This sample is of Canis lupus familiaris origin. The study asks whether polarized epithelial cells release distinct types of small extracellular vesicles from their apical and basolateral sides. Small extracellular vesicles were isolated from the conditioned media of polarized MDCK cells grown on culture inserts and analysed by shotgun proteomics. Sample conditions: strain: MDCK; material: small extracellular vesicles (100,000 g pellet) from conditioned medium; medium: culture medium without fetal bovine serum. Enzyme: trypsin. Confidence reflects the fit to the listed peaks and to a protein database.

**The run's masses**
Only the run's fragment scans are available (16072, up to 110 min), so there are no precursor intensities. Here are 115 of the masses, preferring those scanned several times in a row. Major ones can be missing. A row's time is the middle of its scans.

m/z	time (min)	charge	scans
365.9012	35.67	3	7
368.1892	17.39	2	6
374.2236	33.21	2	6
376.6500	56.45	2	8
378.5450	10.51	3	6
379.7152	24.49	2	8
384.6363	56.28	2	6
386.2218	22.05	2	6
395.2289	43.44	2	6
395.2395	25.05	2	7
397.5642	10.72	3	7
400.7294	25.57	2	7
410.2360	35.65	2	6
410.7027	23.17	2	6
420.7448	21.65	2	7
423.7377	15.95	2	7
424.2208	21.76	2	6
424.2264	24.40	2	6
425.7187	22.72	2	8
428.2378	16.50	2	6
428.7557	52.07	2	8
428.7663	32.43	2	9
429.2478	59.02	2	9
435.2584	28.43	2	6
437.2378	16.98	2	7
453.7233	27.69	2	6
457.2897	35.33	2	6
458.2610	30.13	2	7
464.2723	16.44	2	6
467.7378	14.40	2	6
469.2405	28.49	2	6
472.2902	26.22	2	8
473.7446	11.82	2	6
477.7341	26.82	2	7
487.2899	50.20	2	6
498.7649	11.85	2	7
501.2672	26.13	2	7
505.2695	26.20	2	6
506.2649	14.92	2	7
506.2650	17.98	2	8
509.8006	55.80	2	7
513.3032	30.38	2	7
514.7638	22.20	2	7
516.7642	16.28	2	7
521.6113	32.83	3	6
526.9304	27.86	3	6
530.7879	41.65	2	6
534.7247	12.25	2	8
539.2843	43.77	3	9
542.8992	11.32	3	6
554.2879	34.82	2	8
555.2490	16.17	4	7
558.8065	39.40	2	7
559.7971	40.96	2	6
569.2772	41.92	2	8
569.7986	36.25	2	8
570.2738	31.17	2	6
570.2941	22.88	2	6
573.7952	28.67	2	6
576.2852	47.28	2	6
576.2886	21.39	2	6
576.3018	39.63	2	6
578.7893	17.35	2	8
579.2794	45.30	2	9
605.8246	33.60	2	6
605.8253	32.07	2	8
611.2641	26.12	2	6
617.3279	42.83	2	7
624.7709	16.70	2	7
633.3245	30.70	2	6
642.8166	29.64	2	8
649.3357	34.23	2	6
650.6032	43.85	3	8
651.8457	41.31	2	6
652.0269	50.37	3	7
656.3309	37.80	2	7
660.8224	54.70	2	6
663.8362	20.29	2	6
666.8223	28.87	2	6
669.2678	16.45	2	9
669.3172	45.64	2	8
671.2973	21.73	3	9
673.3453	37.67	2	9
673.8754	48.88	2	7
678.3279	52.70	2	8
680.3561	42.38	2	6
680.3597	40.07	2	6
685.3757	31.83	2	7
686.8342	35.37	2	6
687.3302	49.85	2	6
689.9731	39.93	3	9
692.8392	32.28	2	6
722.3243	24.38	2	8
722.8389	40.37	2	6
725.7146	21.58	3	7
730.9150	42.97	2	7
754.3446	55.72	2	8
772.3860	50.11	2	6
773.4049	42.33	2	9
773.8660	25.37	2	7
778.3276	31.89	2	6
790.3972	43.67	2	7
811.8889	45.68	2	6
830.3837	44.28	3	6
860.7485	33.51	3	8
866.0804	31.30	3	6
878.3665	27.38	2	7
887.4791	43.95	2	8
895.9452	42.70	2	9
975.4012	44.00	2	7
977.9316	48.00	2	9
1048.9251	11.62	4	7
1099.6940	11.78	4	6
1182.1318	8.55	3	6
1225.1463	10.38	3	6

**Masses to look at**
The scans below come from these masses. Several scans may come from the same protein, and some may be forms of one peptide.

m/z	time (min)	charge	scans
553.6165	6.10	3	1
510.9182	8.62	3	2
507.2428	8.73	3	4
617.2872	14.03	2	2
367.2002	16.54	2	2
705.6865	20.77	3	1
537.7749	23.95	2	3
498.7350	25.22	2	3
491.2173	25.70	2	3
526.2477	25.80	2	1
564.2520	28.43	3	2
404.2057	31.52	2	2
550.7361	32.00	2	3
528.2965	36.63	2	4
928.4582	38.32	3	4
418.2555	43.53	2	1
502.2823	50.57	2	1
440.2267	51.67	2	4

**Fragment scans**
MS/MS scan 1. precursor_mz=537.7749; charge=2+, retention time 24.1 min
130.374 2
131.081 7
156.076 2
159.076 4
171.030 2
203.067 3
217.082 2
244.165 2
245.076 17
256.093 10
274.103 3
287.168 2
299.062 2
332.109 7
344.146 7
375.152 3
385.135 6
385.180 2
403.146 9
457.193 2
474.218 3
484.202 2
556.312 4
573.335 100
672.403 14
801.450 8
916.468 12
What each peak is:
m/z 573.335: y5
m/z 287.168: y5++
m/z 672.403: y6
m/z 801.450: y7
m/z 916.468: y8
m/z 159.076: b2
m/z 274.103: b3
m/z 403.146: b4
m/z 556.312: y5-NH3
m/z 256.093: b3-H2O
m/z 385.135: b4-H2O
m/z 484.202: b5-H2O
m/z 131.081: a2
m/z 375.152: a4
m/z 203.067: int. SD
m/z 217.082: int. DE-CO
m/z 245.076: int. DE
m/z 332.109: int. SDE
m/z 344.146: int. DEV
Potential peptides:
- ASDEVPLTSR, 0.90
Source protein: Adenosine 3'-phospho 5'-phosphosulfate transporter 1 (SLC35B2, A0A8C0MQX1)

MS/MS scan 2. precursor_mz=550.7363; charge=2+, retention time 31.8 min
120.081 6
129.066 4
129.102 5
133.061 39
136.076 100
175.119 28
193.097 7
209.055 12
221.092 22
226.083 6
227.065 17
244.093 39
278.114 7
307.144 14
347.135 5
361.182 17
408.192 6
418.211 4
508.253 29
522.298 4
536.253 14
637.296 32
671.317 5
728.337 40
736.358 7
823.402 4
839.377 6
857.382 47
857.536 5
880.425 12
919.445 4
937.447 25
What each peak is:
m/z 175.119: y1
m/z 361.182: y3
m/z 508.253: y4
m/z 671.317: y5
m/z 728.337: y6
m/z 857.382: y7
m/z 244.093: b2
m/z 839.377: y7-H2O
m/z 226.083: b2-H2O
m/z 227.065: b2-NH3
m/z 193.097: int. GY-CO
m/z 221.092: int. GY
m/z 120.081: F immonium
m/z 136.076: Y immonium
Potential peptides:
- DQEGYFADR, 0.99
Source protein: Annexin (ANXA13, A0A8P0TS97)

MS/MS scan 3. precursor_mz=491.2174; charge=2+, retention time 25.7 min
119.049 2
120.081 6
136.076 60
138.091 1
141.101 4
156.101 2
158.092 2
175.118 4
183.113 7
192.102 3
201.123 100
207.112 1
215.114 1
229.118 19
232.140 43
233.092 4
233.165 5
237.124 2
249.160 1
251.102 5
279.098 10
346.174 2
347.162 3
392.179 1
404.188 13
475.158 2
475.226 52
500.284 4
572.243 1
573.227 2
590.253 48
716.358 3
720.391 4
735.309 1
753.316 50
What each peak is:
m/z 175.118: y1
m/z 232.140: y2
m/z 404.188: y4
m/z 475.226: y5
m/z 590.253: y6
m/z 753.316: y7
m/z 229.118: b2
m/z 392.179: b3
m/z 158.092: y1-NH3
m/z 215.114: y2-NH3
m/z 572.243: y6-H2O
m/z 573.227: y6-NH3
m/z 735.309: y7-H2O
m/z 201.123: a2
m/z 251.102: int. YD-CO
m/z 279.098: int. YD
m/z 136.076: Y immonium
Potential peptides:
- DLYDAGDGR, 0.99
Source protein: Annexin (ANXA13, A0A8P0TS97)

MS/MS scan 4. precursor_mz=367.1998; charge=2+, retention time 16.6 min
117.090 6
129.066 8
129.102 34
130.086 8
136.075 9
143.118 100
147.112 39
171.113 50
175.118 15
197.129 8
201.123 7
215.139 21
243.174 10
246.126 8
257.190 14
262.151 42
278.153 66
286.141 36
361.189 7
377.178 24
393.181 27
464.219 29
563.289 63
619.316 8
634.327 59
What each peak is:
m/z 147.112: y1
m/z 278.153: y2
m/z 393.181: y3
m/z 464.219: y4
m/z 563.289: y5
m/z 634.327: y6
m/z 171.113: b2
m/z 129.102: y1-H2O
m/z 130.086: y1-NH3
m/z 143.118: a2
m/z 286.141: int. VAD
Potential peptides:
- VAVADMK, 0.99
Source protein: Cytoplasmic aconitate hydratase (A0A8C0MRU5)

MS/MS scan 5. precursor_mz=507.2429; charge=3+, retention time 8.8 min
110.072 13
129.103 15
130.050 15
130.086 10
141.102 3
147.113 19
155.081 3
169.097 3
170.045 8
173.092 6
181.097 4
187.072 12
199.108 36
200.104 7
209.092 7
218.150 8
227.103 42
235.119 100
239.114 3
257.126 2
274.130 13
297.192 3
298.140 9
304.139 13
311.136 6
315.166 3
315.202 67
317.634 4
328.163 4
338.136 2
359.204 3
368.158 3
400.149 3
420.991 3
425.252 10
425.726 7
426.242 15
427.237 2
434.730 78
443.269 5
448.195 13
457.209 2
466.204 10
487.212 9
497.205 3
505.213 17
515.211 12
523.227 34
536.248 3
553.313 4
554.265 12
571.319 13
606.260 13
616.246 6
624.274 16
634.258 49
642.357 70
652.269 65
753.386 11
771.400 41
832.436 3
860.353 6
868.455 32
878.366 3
What each peak is:
m/z 147.113: y1
m/z 218.150: y2
m/z 315.202: y3
m/z 571.319: y5
m/z 642.357: y6
m/z 771.400: y7
m/z 868.455: y8
m/z 434.730: y8++
m/z 235.119: b2
m/z 466.204: b5
m/z 523.227: b6
m/z 652.269: b7
m/z 878.366: b9
m/z 129.103: y1-H2O
m/z 130.086: y1-NH3
m/z 297.192: y3-H2O
m/z 425.252: y4-H2O
m/z 753.386: y7-H2O
m/z 425.726: y8-H2O++
m/z 304.139: b3-H2O
m/z 448.195: b5-H2O
m/z 505.213: b6-H2O
m/z 634.258: b7-H2O
m/z 317.634: b7-H2O++
m/z 860.353: b9-H2O
m/z 624.274: a7
m/z 141.102: int. PA-CO
m/z 169.097: int. PA
m/z 187.072: int. GE
m/z 199.108: int. EP-CO
m/z 200.104: int. AQ
m/z 209.092: int. EP-H2O
m/z 227.103: int. EP
m/z 257.126: int. QQ
m/z 298.140: int. PEA
m/z 328.163: int. AQQ
m/z 515.211: int. PSGSGE
m/z 110.072: H immonium
Potential peptides:
- HPSGSGEPEAQQPAK, 0.99
Source protein: Annexin (ANXA13, A0A8P0TS97)

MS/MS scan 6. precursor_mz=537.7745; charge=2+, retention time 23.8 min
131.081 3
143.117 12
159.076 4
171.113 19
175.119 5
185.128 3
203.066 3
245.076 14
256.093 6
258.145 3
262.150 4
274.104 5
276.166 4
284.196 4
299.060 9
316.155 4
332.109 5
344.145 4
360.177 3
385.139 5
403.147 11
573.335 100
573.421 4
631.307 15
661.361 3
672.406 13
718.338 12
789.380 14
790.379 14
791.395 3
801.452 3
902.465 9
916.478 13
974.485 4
Same precursor as scan 1 and at about the same time. The peaks in common include scan 1's b2, b3, b4, y5, y6, y7 and y8.
What each peak is:
m/z 175.119: y1
m/z 262.150: y2
m/z 573.335: y5
m/z 672.406: y6
m/z 801.452: y7
m/z 916.478: y8
m/z 159.076: b2
m/z 274.104: b3
m/z 403.147: b4
m/z 256.093: b3-H2O
m/z 385.139: b4-H2O
m/z 131.081: a2
m/z 203.066: int. SD
m/z 245.076: int. DE
m/z 332.109: int. SDE
m/z 344.145: int. DEV
Potential peptides:
- ASDEVPLTSR, 0.99
Source protein: Adenosine 3'-phospho 5'-phosphosulfate transporter 1 (SLC35B2, A0A8C0MQX1)
Probably co-isolated: VALASPEETR, 2+, precursor 536.78. Ions: b2 171.113, y2 276.166, b3 284.196, y5 631.307, y6 718.338, y7 789.380, y8 902.465

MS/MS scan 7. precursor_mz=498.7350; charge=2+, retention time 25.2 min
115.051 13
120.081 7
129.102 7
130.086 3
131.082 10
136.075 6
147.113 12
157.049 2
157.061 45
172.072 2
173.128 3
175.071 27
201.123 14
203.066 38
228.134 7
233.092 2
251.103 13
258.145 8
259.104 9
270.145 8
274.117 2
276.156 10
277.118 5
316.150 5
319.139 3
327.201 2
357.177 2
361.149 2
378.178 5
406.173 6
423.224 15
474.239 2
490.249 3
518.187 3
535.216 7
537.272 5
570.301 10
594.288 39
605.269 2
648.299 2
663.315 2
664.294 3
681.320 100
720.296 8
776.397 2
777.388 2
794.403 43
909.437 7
What each peak is:
m/z 147.113: y1
m/z 276.156: y2
m/z 423.224: y3
m/z 537.272: y4
m/z 594.288: y5
m/z 681.320: y6
m/z 794.403: y7
m/z 909.437: y8
m/z 203.066: b2
m/z 316.150: b3
m/z 129.102: y1-H2O
m/z 130.086: y1-NH3
m/z 258.145: y2-H2O
m/z 663.315: y6-H2O
m/z 664.294: y6-NH3
m/z 776.397: y7-H2O
m/z 175.071: a2
m/z 172.072: int. GN
m/z 173.128: int. LS-CO
m/z 201.123: int. LS
m/z 259.104: int. SGN
m/z 277.118: int. FE
m/z 319.139: int. GNF
m/z 406.173: int. SGNF
m/z 120.081: F immonium
Potential peptides:
- SDLSGNFEK, 0.99
Source protein: Annexin (ANXA13, A0A8P0TS97)

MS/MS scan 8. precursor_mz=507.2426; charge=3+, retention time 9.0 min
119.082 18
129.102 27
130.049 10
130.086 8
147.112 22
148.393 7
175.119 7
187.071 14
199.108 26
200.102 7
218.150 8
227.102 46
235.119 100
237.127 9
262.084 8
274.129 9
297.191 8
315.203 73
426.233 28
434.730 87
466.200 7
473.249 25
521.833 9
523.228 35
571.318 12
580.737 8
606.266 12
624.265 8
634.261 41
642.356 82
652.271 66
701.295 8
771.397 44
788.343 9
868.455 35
The same precursor as scan 5 and at about the same time. Shared peaks include scan 5's y1, y2, y3, y5, y6, y7, y8 and y8++.
What each peak is:
m/z 147.112: y1
m/z 218.150: y2
m/z 315.203: y3
m/z 571.318: y5
m/z 642.356: y6
m/z 771.397: y7
m/z 868.455: y8
m/z 434.730: y8++
m/z 235.119: b2
m/z 466.200: b5
m/z 523.228: b6
m/z 652.271: b7
m/z 129.102: y1-H2O
m/z 130.086: y1-NH3
m/z 297.191: y3-H2O
m/z 426.233: y4-NH3
m/z 634.261: b7-H2O
m/z 187.071: int. GE
m/z 199.108: int. EP-CO
m/z 200.102: int. AQ
m/z 227.102: int. EP
Potential peptides:
- HPSGSGEPEAQQPAK, 0.99
Source protein: Annexin (ANXA13, A0A8P0TS97)

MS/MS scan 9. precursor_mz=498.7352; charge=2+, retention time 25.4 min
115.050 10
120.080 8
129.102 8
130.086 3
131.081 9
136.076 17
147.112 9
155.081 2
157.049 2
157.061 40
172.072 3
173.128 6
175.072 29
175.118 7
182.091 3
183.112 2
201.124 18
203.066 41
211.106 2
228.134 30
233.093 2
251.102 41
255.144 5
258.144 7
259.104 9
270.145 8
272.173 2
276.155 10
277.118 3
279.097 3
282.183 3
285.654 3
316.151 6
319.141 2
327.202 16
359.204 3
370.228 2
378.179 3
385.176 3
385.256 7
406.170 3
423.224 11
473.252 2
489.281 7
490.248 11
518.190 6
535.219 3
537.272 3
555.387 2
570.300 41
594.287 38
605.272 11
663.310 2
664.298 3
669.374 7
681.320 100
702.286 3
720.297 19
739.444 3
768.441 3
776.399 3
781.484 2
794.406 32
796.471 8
The same precursor as scan 7 and at about the same time. Shared peaks include scan 7's b3, y1, y2, y3, y4, y5, y6 and y7.
What each peak is:
m/z 147.112: y1
m/z 276.155: y2
m/z 423.224: y3
m/z 537.272: y4
m/z 594.287: y5
m/z 681.320: y6
m/z 794.406: y7
m/z 203.066: b2
m/z 316.151: b3
m/z 129.102: y1-H2O
m/z 130.086: y1-NH3
m/z 258.144: y2-H2O
m/z 663.310: y6-H2O
m/z 664.298: y6-NH3
m/z 776.399: y7-H2O
m/z 385.176: b4-H2O
m/z 175.072: a2
m/z 172.072: int. GN
m/z 173.128: int. LS-CO
m/z 183.112: int. LS-H2O
m/z 201.124: int. LS
m/z 259.104: int. SGN
m/z 277.118: int. FE
m/z 319.141: int. GNF
m/z 406.170: int. SGNF
m/z 120.080: F immonium
Potential peptides:
- SDLSGNFEK, 0.99
Source protein: Annexin (ANXA13, A0A8P0TS97)

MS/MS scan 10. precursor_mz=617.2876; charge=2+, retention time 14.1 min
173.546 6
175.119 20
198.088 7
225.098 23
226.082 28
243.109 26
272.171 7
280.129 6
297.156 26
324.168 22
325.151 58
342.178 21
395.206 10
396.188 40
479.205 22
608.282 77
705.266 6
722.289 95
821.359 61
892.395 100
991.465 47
What each peak is:
m/z 175.119: y1
m/z 479.205: y4
m/z 722.289: y6
m/z 821.359: y7
m/z 892.395: y8
m/z 991.465: y9
m/z 243.109: b2
m/z 342.178: b3
m/z 705.266: y6-NH3
m/z 225.098: b2-H2O
m/z 226.082: b2-NH3
m/z 324.168: b3-H2O
m/z 325.151: b3-NH3
m/z 395.206: b4-H2O
m/z 396.188: b4-NH3
m/z 608.282: prec-H2O++
Potential peptides:
- QNVAVNESC[Carbamidomethyl]GR, 0.99
Source protein: Zyxin (ZYX, A0A8C0Q2X9)

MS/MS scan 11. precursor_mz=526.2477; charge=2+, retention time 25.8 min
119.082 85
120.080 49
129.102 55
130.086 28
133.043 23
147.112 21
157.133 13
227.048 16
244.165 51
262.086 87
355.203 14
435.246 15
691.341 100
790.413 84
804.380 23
What each peak is:
m/z 147.112: y1
m/z 244.165: y2
m/z 691.341: y6
m/z 790.413: y7
m/z 262.086: b2
m/z 129.102: y1-H2O
m/z 130.086: y1-NH3
m/z 355.203: y3-H2O
m/z 120.080: F immonium
m/z 133.043: C(cam) immonium
Potential peptides:
- TC[Carbamidomethyl]VFGNEPK, 0.99
Source protein: Adenosine 3'-phospho 5'-phosphosulfate transporter 1 (SLC35B2, A0A8C0MQX1)

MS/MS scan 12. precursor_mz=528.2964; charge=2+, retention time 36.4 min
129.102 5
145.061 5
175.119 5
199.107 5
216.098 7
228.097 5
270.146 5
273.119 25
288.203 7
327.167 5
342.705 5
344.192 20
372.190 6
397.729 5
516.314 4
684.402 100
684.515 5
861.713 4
What each peak is:
m/z 175.119: y1
m/z 288.203: y2
m/z 516.314: y4
m/z 684.402: y6
m/z 342.705: y6++
m/z 145.061: b2
m/z 216.098: b3
m/z 273.119: b4
m/z 372.190: b5
m/z 344.192: a5
Potential peptides:
- SGAGVPAVELR, 0.99
Source protein: Nicastrin (NCSTN, A0A8I3QNM5)

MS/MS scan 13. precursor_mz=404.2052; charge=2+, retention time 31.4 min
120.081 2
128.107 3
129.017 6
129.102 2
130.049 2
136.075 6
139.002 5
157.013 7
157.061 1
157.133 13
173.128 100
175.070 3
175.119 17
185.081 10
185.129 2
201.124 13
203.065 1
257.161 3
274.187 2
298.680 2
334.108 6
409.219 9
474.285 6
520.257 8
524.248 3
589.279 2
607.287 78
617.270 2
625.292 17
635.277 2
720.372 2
What each peak is:
m/z 175.119: y1
m/z 274.187: y2
m/z 520.257: y4
m/z 607.287: y5
m/z 720.372: y6
m/z 201.124: b2
m/z 257.161: y2-NH3
m/z 589.279: y5-H2O
m/z 173.128: a2
m/z 175.070: int. SD-CO
m/z 203.065: int. SD
m/z 334.108: int. SDM
Potential peptides:
- SLSDMVR, 0.98
Source protein: Annexin (ANXA13, A0A8P0TS97)

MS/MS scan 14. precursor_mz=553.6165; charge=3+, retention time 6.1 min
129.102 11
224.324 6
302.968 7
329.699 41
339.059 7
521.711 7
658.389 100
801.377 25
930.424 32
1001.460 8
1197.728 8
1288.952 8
What each peak is:
m/z 658.389: y7
m/z 329.699: y7++
m/z 801.377: b8
m/z 930.424: b9
m/z 1001.460: b10
m/z 129.102: y1-H2O
Potential peptides:
- KTGQEAGEEAPASAGKK, 0.60
Source protein: Cell growth-regulating nucleolar protein (LOC606831, A0A8C0SSF9), if the peptide is right

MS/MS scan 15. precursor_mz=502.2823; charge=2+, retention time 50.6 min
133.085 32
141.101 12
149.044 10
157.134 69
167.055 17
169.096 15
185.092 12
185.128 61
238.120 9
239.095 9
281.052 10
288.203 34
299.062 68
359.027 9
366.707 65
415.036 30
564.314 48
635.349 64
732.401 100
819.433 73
What each peak is:
m/z 288.203: y2
m/z 564.314: y4
m/z 635.349: y5
m/z 732.401: y6
m/z 366.707: y6++
m/z 819.433: y7
m/z 185.128: b2
m/z 157.134: a2
m/z 141.101: int. PA-CO
m/z 169.096: int. PA
m/z 185.092: int. SP
Potential peptides:
- ALSPAFELR, 0.99
Source protein: Nicastrin (NCSTN, A0A8I3QNM5)

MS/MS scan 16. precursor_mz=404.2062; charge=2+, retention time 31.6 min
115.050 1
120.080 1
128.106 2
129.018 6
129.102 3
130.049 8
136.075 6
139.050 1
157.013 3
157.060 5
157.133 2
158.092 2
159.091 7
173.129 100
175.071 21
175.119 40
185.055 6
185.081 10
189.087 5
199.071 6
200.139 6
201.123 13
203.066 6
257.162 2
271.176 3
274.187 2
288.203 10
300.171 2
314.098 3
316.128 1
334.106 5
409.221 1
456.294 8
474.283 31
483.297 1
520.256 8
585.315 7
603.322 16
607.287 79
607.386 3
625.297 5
Same precursor as scan 13 and at about the same time. Shared peaks include scan 13's b2, y1, y2, y4 and y5.
What each peak is:
m/z 175.119: y1
m/z 274.187: y2
m/z 520.256: y4
m/z 607.287: y5
m/z 201.123: b2
m/z 158.092: y1-NH3
m/z 257.162: y2-NH3
m/z 173.129: a2
m/z 175.071: int. SD-CO
m/z 185.055: int. SD-H2O
m/z 203.066: int. SD
m/z 334.106: int. SDM
Potential peptides:
- SLSDMVR, 0.90
Source protein: Annexin (ANXA13, A0A8P0TS97)

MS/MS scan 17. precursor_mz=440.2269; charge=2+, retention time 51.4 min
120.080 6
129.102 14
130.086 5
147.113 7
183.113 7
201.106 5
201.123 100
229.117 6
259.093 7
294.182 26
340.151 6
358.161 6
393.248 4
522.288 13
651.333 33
What each peak is:
m/z 147.113: y1
m/z 294.182: y2
m/z 393.248: y3
m/z 522.288: y4
m/z 651.333: y5
m/z 229.117: b2
m/z 358.161: b3
m/z 129.102: y1-H2O
m/z 130.086: y1-NH3
m/z 340.151: b3-H2O
m/z 201.123: a2
m/z 259.093: int. EE
m/z 120.080: F immonium
Potential peptides:
- DLEEVFK, 0.99
Source protein: Annexin (ANXA13, A0A8P0TS97)

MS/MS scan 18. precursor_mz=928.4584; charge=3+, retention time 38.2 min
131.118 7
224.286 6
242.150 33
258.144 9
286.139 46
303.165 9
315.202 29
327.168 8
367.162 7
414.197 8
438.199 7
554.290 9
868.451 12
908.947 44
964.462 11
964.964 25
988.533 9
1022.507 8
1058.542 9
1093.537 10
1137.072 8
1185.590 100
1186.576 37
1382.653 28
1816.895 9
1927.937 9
What each peak is:
m/z 315.202: y3
m/z 868.451: y8
m/z 1382.653: y14
m/z 1816.895: y18
m/z 908.947: y18++
m/z 1022.507: y20++
m/z 1093.537: y22++
m/z 1137.072: y23++
m/z 1185.590: y24++
m/z 286.139: b3
m/z 414.197: b4
m/z 554.290: y5-NH3
m/z 1927.937: y19-NH3
m/z 964.462: y19-NH3++
m/z 258.144: a3
m/z 242.150: int. IQ
m/z 327.168: int. PSAA
Potential peptides:
- GDIQPSAAVQPLSHPSGSGEPEAQQPAK, 0.90
Source protein: Annexin (ANXA13, A0A8P0TS97)

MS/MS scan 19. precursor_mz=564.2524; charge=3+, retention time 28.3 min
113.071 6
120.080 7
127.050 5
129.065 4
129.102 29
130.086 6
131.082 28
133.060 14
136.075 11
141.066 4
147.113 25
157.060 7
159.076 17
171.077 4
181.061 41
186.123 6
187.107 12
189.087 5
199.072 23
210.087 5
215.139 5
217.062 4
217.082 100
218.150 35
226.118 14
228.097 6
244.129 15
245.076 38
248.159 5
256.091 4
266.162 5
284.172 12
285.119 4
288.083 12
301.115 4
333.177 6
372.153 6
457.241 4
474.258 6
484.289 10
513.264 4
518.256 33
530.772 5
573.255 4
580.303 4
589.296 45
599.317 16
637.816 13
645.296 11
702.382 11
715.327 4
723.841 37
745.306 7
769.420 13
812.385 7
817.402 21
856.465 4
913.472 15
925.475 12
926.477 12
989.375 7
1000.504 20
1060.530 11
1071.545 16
What each peak is:
m/z 147.113: y1
m/z 218.150: y2
m/z 333.177: y3
m/z 518.256: y5
m/z 589.296: y6
m/z 702.382: y7
m/z 817.402: y8
m/z 1060.530: y10
m/z 530.772: y10++
m/z 580.303: y11++
m/z 637.816: y12++
m/z 723.841: y14++
m/z 245.076: b2
m/z 989.375: b9
m/z 129.102: y1-H2O
m/z 130.086: y1-NH3
m/z 715.327: y14-NH3++
m/z 217.082: a2
m/z 129.065: int. AG
m/z 244.129: int. DK
m/z 288.083: int. GDD
m/z 301.115: int. GQD
m/z 372.153: int. AGQD
Potential peptides:
- DEGDDVDKDLAGQDAK, 0.99
Source protein: Annexin (ANXA13, A0A8P0TS97)

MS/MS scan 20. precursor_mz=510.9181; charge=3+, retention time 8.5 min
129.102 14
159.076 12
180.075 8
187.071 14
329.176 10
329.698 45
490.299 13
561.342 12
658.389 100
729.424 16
What each peak is:
m/z 490.299: y5
m/z 561.342: y6
m/z 658.389: y7
m/z 329.698: y7++
m/z 729.424: y8
m/z 159.076: b2
m/z 129.102: y1-H2O
m/z 187.071: int. GE
Potential peptides:
- TGQEAGEEAPASAGKK, 0.90
Source protein: Cell growth-regulating nucleolar protein (LOC606831, A0A8C0SSF9)

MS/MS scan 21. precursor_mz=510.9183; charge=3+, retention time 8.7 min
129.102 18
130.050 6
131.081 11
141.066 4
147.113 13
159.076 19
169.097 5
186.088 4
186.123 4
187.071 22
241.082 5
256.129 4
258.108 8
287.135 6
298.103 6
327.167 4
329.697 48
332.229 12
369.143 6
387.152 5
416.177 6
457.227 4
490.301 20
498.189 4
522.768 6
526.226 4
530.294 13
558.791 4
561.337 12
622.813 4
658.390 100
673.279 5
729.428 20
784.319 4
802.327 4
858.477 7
The same precursor as scan 20 and at about the same time. Recurring here: scan 20's b2, y5, y6, y7, y7++ and y8.
What each peak is:
m/z 147.113: y1
m/z 332.229: y3
m/z 490.301: y5
m/z 561.337: y6
m/z 658.390: y7
m/z 329.697: y7++
m/z 729.428: y8
m/z 858.477: y9
m/z 522.768: y11++
m/z 622.813: y13++
m/z 159.076: b2
m/z 287.135: b3
m/z 416.177: b4
m/z 673.279: b7
m/z 802.327: b8
m/z 129.102: y1-H2O
m/z 141.066: b2-H2O
m/z 526.226: b6-H2O
m/z 784.319: b8-H2O
m/z 131.081: a2
m/z 169.097: int. AP
m/z 186.088: int. GQ
m/z 186.123: int. GK
m/z 187.071: int. GE
m/z 256.129: int. PAS
m/z 258.108: int. QE
m/z 327.167: int. APAS
m/z 387.152: int. EAGE
Potential peptides:
- TGQEAGEEAPASAGKK, 0.99
Source protein: Cell growth-regulating nucleolar protein (LOC606831, A0A8C0SSF9)

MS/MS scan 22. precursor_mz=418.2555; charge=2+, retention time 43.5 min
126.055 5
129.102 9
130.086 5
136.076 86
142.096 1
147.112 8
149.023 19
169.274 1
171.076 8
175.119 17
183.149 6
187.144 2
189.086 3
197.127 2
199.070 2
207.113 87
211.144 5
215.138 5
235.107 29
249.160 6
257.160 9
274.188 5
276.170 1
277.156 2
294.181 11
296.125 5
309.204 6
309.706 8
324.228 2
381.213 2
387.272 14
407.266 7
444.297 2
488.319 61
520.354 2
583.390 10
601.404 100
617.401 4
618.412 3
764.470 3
What each peak is:
m/z 175.119: y1
m/z 274.188: y2
m/z 387.272: y3
m/z 488.319: y4
m/z 601.404: y5
m/z 764.470: y6
m/z 235.107: b2
m/z 257.160: y2-NH3
m/z 583.390: y5-H2O
m/z 207.113: a2
m/z 187.144: int. LT-CO
m/z 197.127: int. LT-H2O
m/z 215.138: int. LT
m/z 249.160: int. YL-CO
m/z 277.156: int. YL
m/z 136.076: Y immonium
Potential peptides:
- AYLTLVR, 0.99
Source protein: Annexin (ANXA13, A0A8P0TS97)

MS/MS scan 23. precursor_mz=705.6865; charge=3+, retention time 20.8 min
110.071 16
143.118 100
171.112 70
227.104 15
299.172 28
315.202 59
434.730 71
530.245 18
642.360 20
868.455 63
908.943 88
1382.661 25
Compared with scan 5, this peptide measures about 595.33 Da heavier. Recurring here: scan 5's y3, y6, y8 and y8++.
What each peak is:
m/z 315.202: y3
m/z 642.360: y6
m/z 868.455: y8
m/z 434.730: y8++
m/z 1382.661: y14
m/z 908.943: y18++
m/z 171.112: b2
m/z 299.172: b3
m/z 143.118: a2
m/z 227.104: int. EP
m/z 110.071: H immonium
Potential peptides:
- AVQPLSHPSGSGEPEAQQPAK, 0.90
Source protein: Annexin (ANXA13, A0A8P0TS97)

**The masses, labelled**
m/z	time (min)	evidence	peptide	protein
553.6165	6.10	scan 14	KTGQEAGEEAPASAGKK (uncertain)	Cell growth-regulating nucleolar protein (A0A8C0SSF9), if the peptide is right
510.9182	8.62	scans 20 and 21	TGQEAGEEAPASAGKK	Cell growth-regulating nucleolar protein (A0A8C0SSF9)
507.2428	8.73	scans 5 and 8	HPSGSGEPEAQQPAK	ANXA13
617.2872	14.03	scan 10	QNVAVNESC[Carbamidomethyl]GR	ZYX
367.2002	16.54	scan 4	VAVADMK	Cytoplasmic aconitate hydratase (A0A8C0MRU5)
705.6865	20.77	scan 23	AVQPLSHPSGSGEPEAQQPAK	ANXA13
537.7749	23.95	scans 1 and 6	ASDEVPLTSR	SLC35B2
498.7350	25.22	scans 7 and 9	SDLSGNFEK	ANXA13
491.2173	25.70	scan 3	DLYDAGDGR	ANXA13
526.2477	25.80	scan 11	TC[Carbamidomethyl]VFGNEPK	SLC35B2
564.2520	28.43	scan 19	DEGDDVDKDLAGQDAK	ANXA13
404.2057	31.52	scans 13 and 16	SLSDMVR	ANXA13
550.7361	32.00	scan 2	DQEGYFADR	ANXA13
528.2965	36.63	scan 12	SGAGVPAVELR	NCSTN
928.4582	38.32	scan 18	GDIQPSAAVQPLSHPSGSGEPEAQQPAK	ANXA13
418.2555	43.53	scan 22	AYLTLVR	ANXA13
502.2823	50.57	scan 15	ALSPAFELR	NCSTN
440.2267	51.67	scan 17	DLEEVFK	ANXA13

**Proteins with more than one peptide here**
- Scans 1, 6 and 11: 2 peptides of Adenosine 3'-phospho 5'-phosphosulfate transporter 1 (SLC35B2, A0A8C0MQX1). These scans cover residues 83-101 of its 436 residues.
- Scans 2, 3, 5, 7, 8, 9, 13, 16, 17, 18, 19, 22 and 23: 10 peptides of Annexin (ANXA13, A0A8P0TS97). These scans cover residues 41-68, 124-139, 222-246, 296-302, 306-314 and 355-361 of its 377 residues.
- Scans 12 and 15: 2 peptides of Nicastrin (NCSTN, A0A8I3QNM5). These scans cover residues 613-623 and 839-847 of its 918 residues.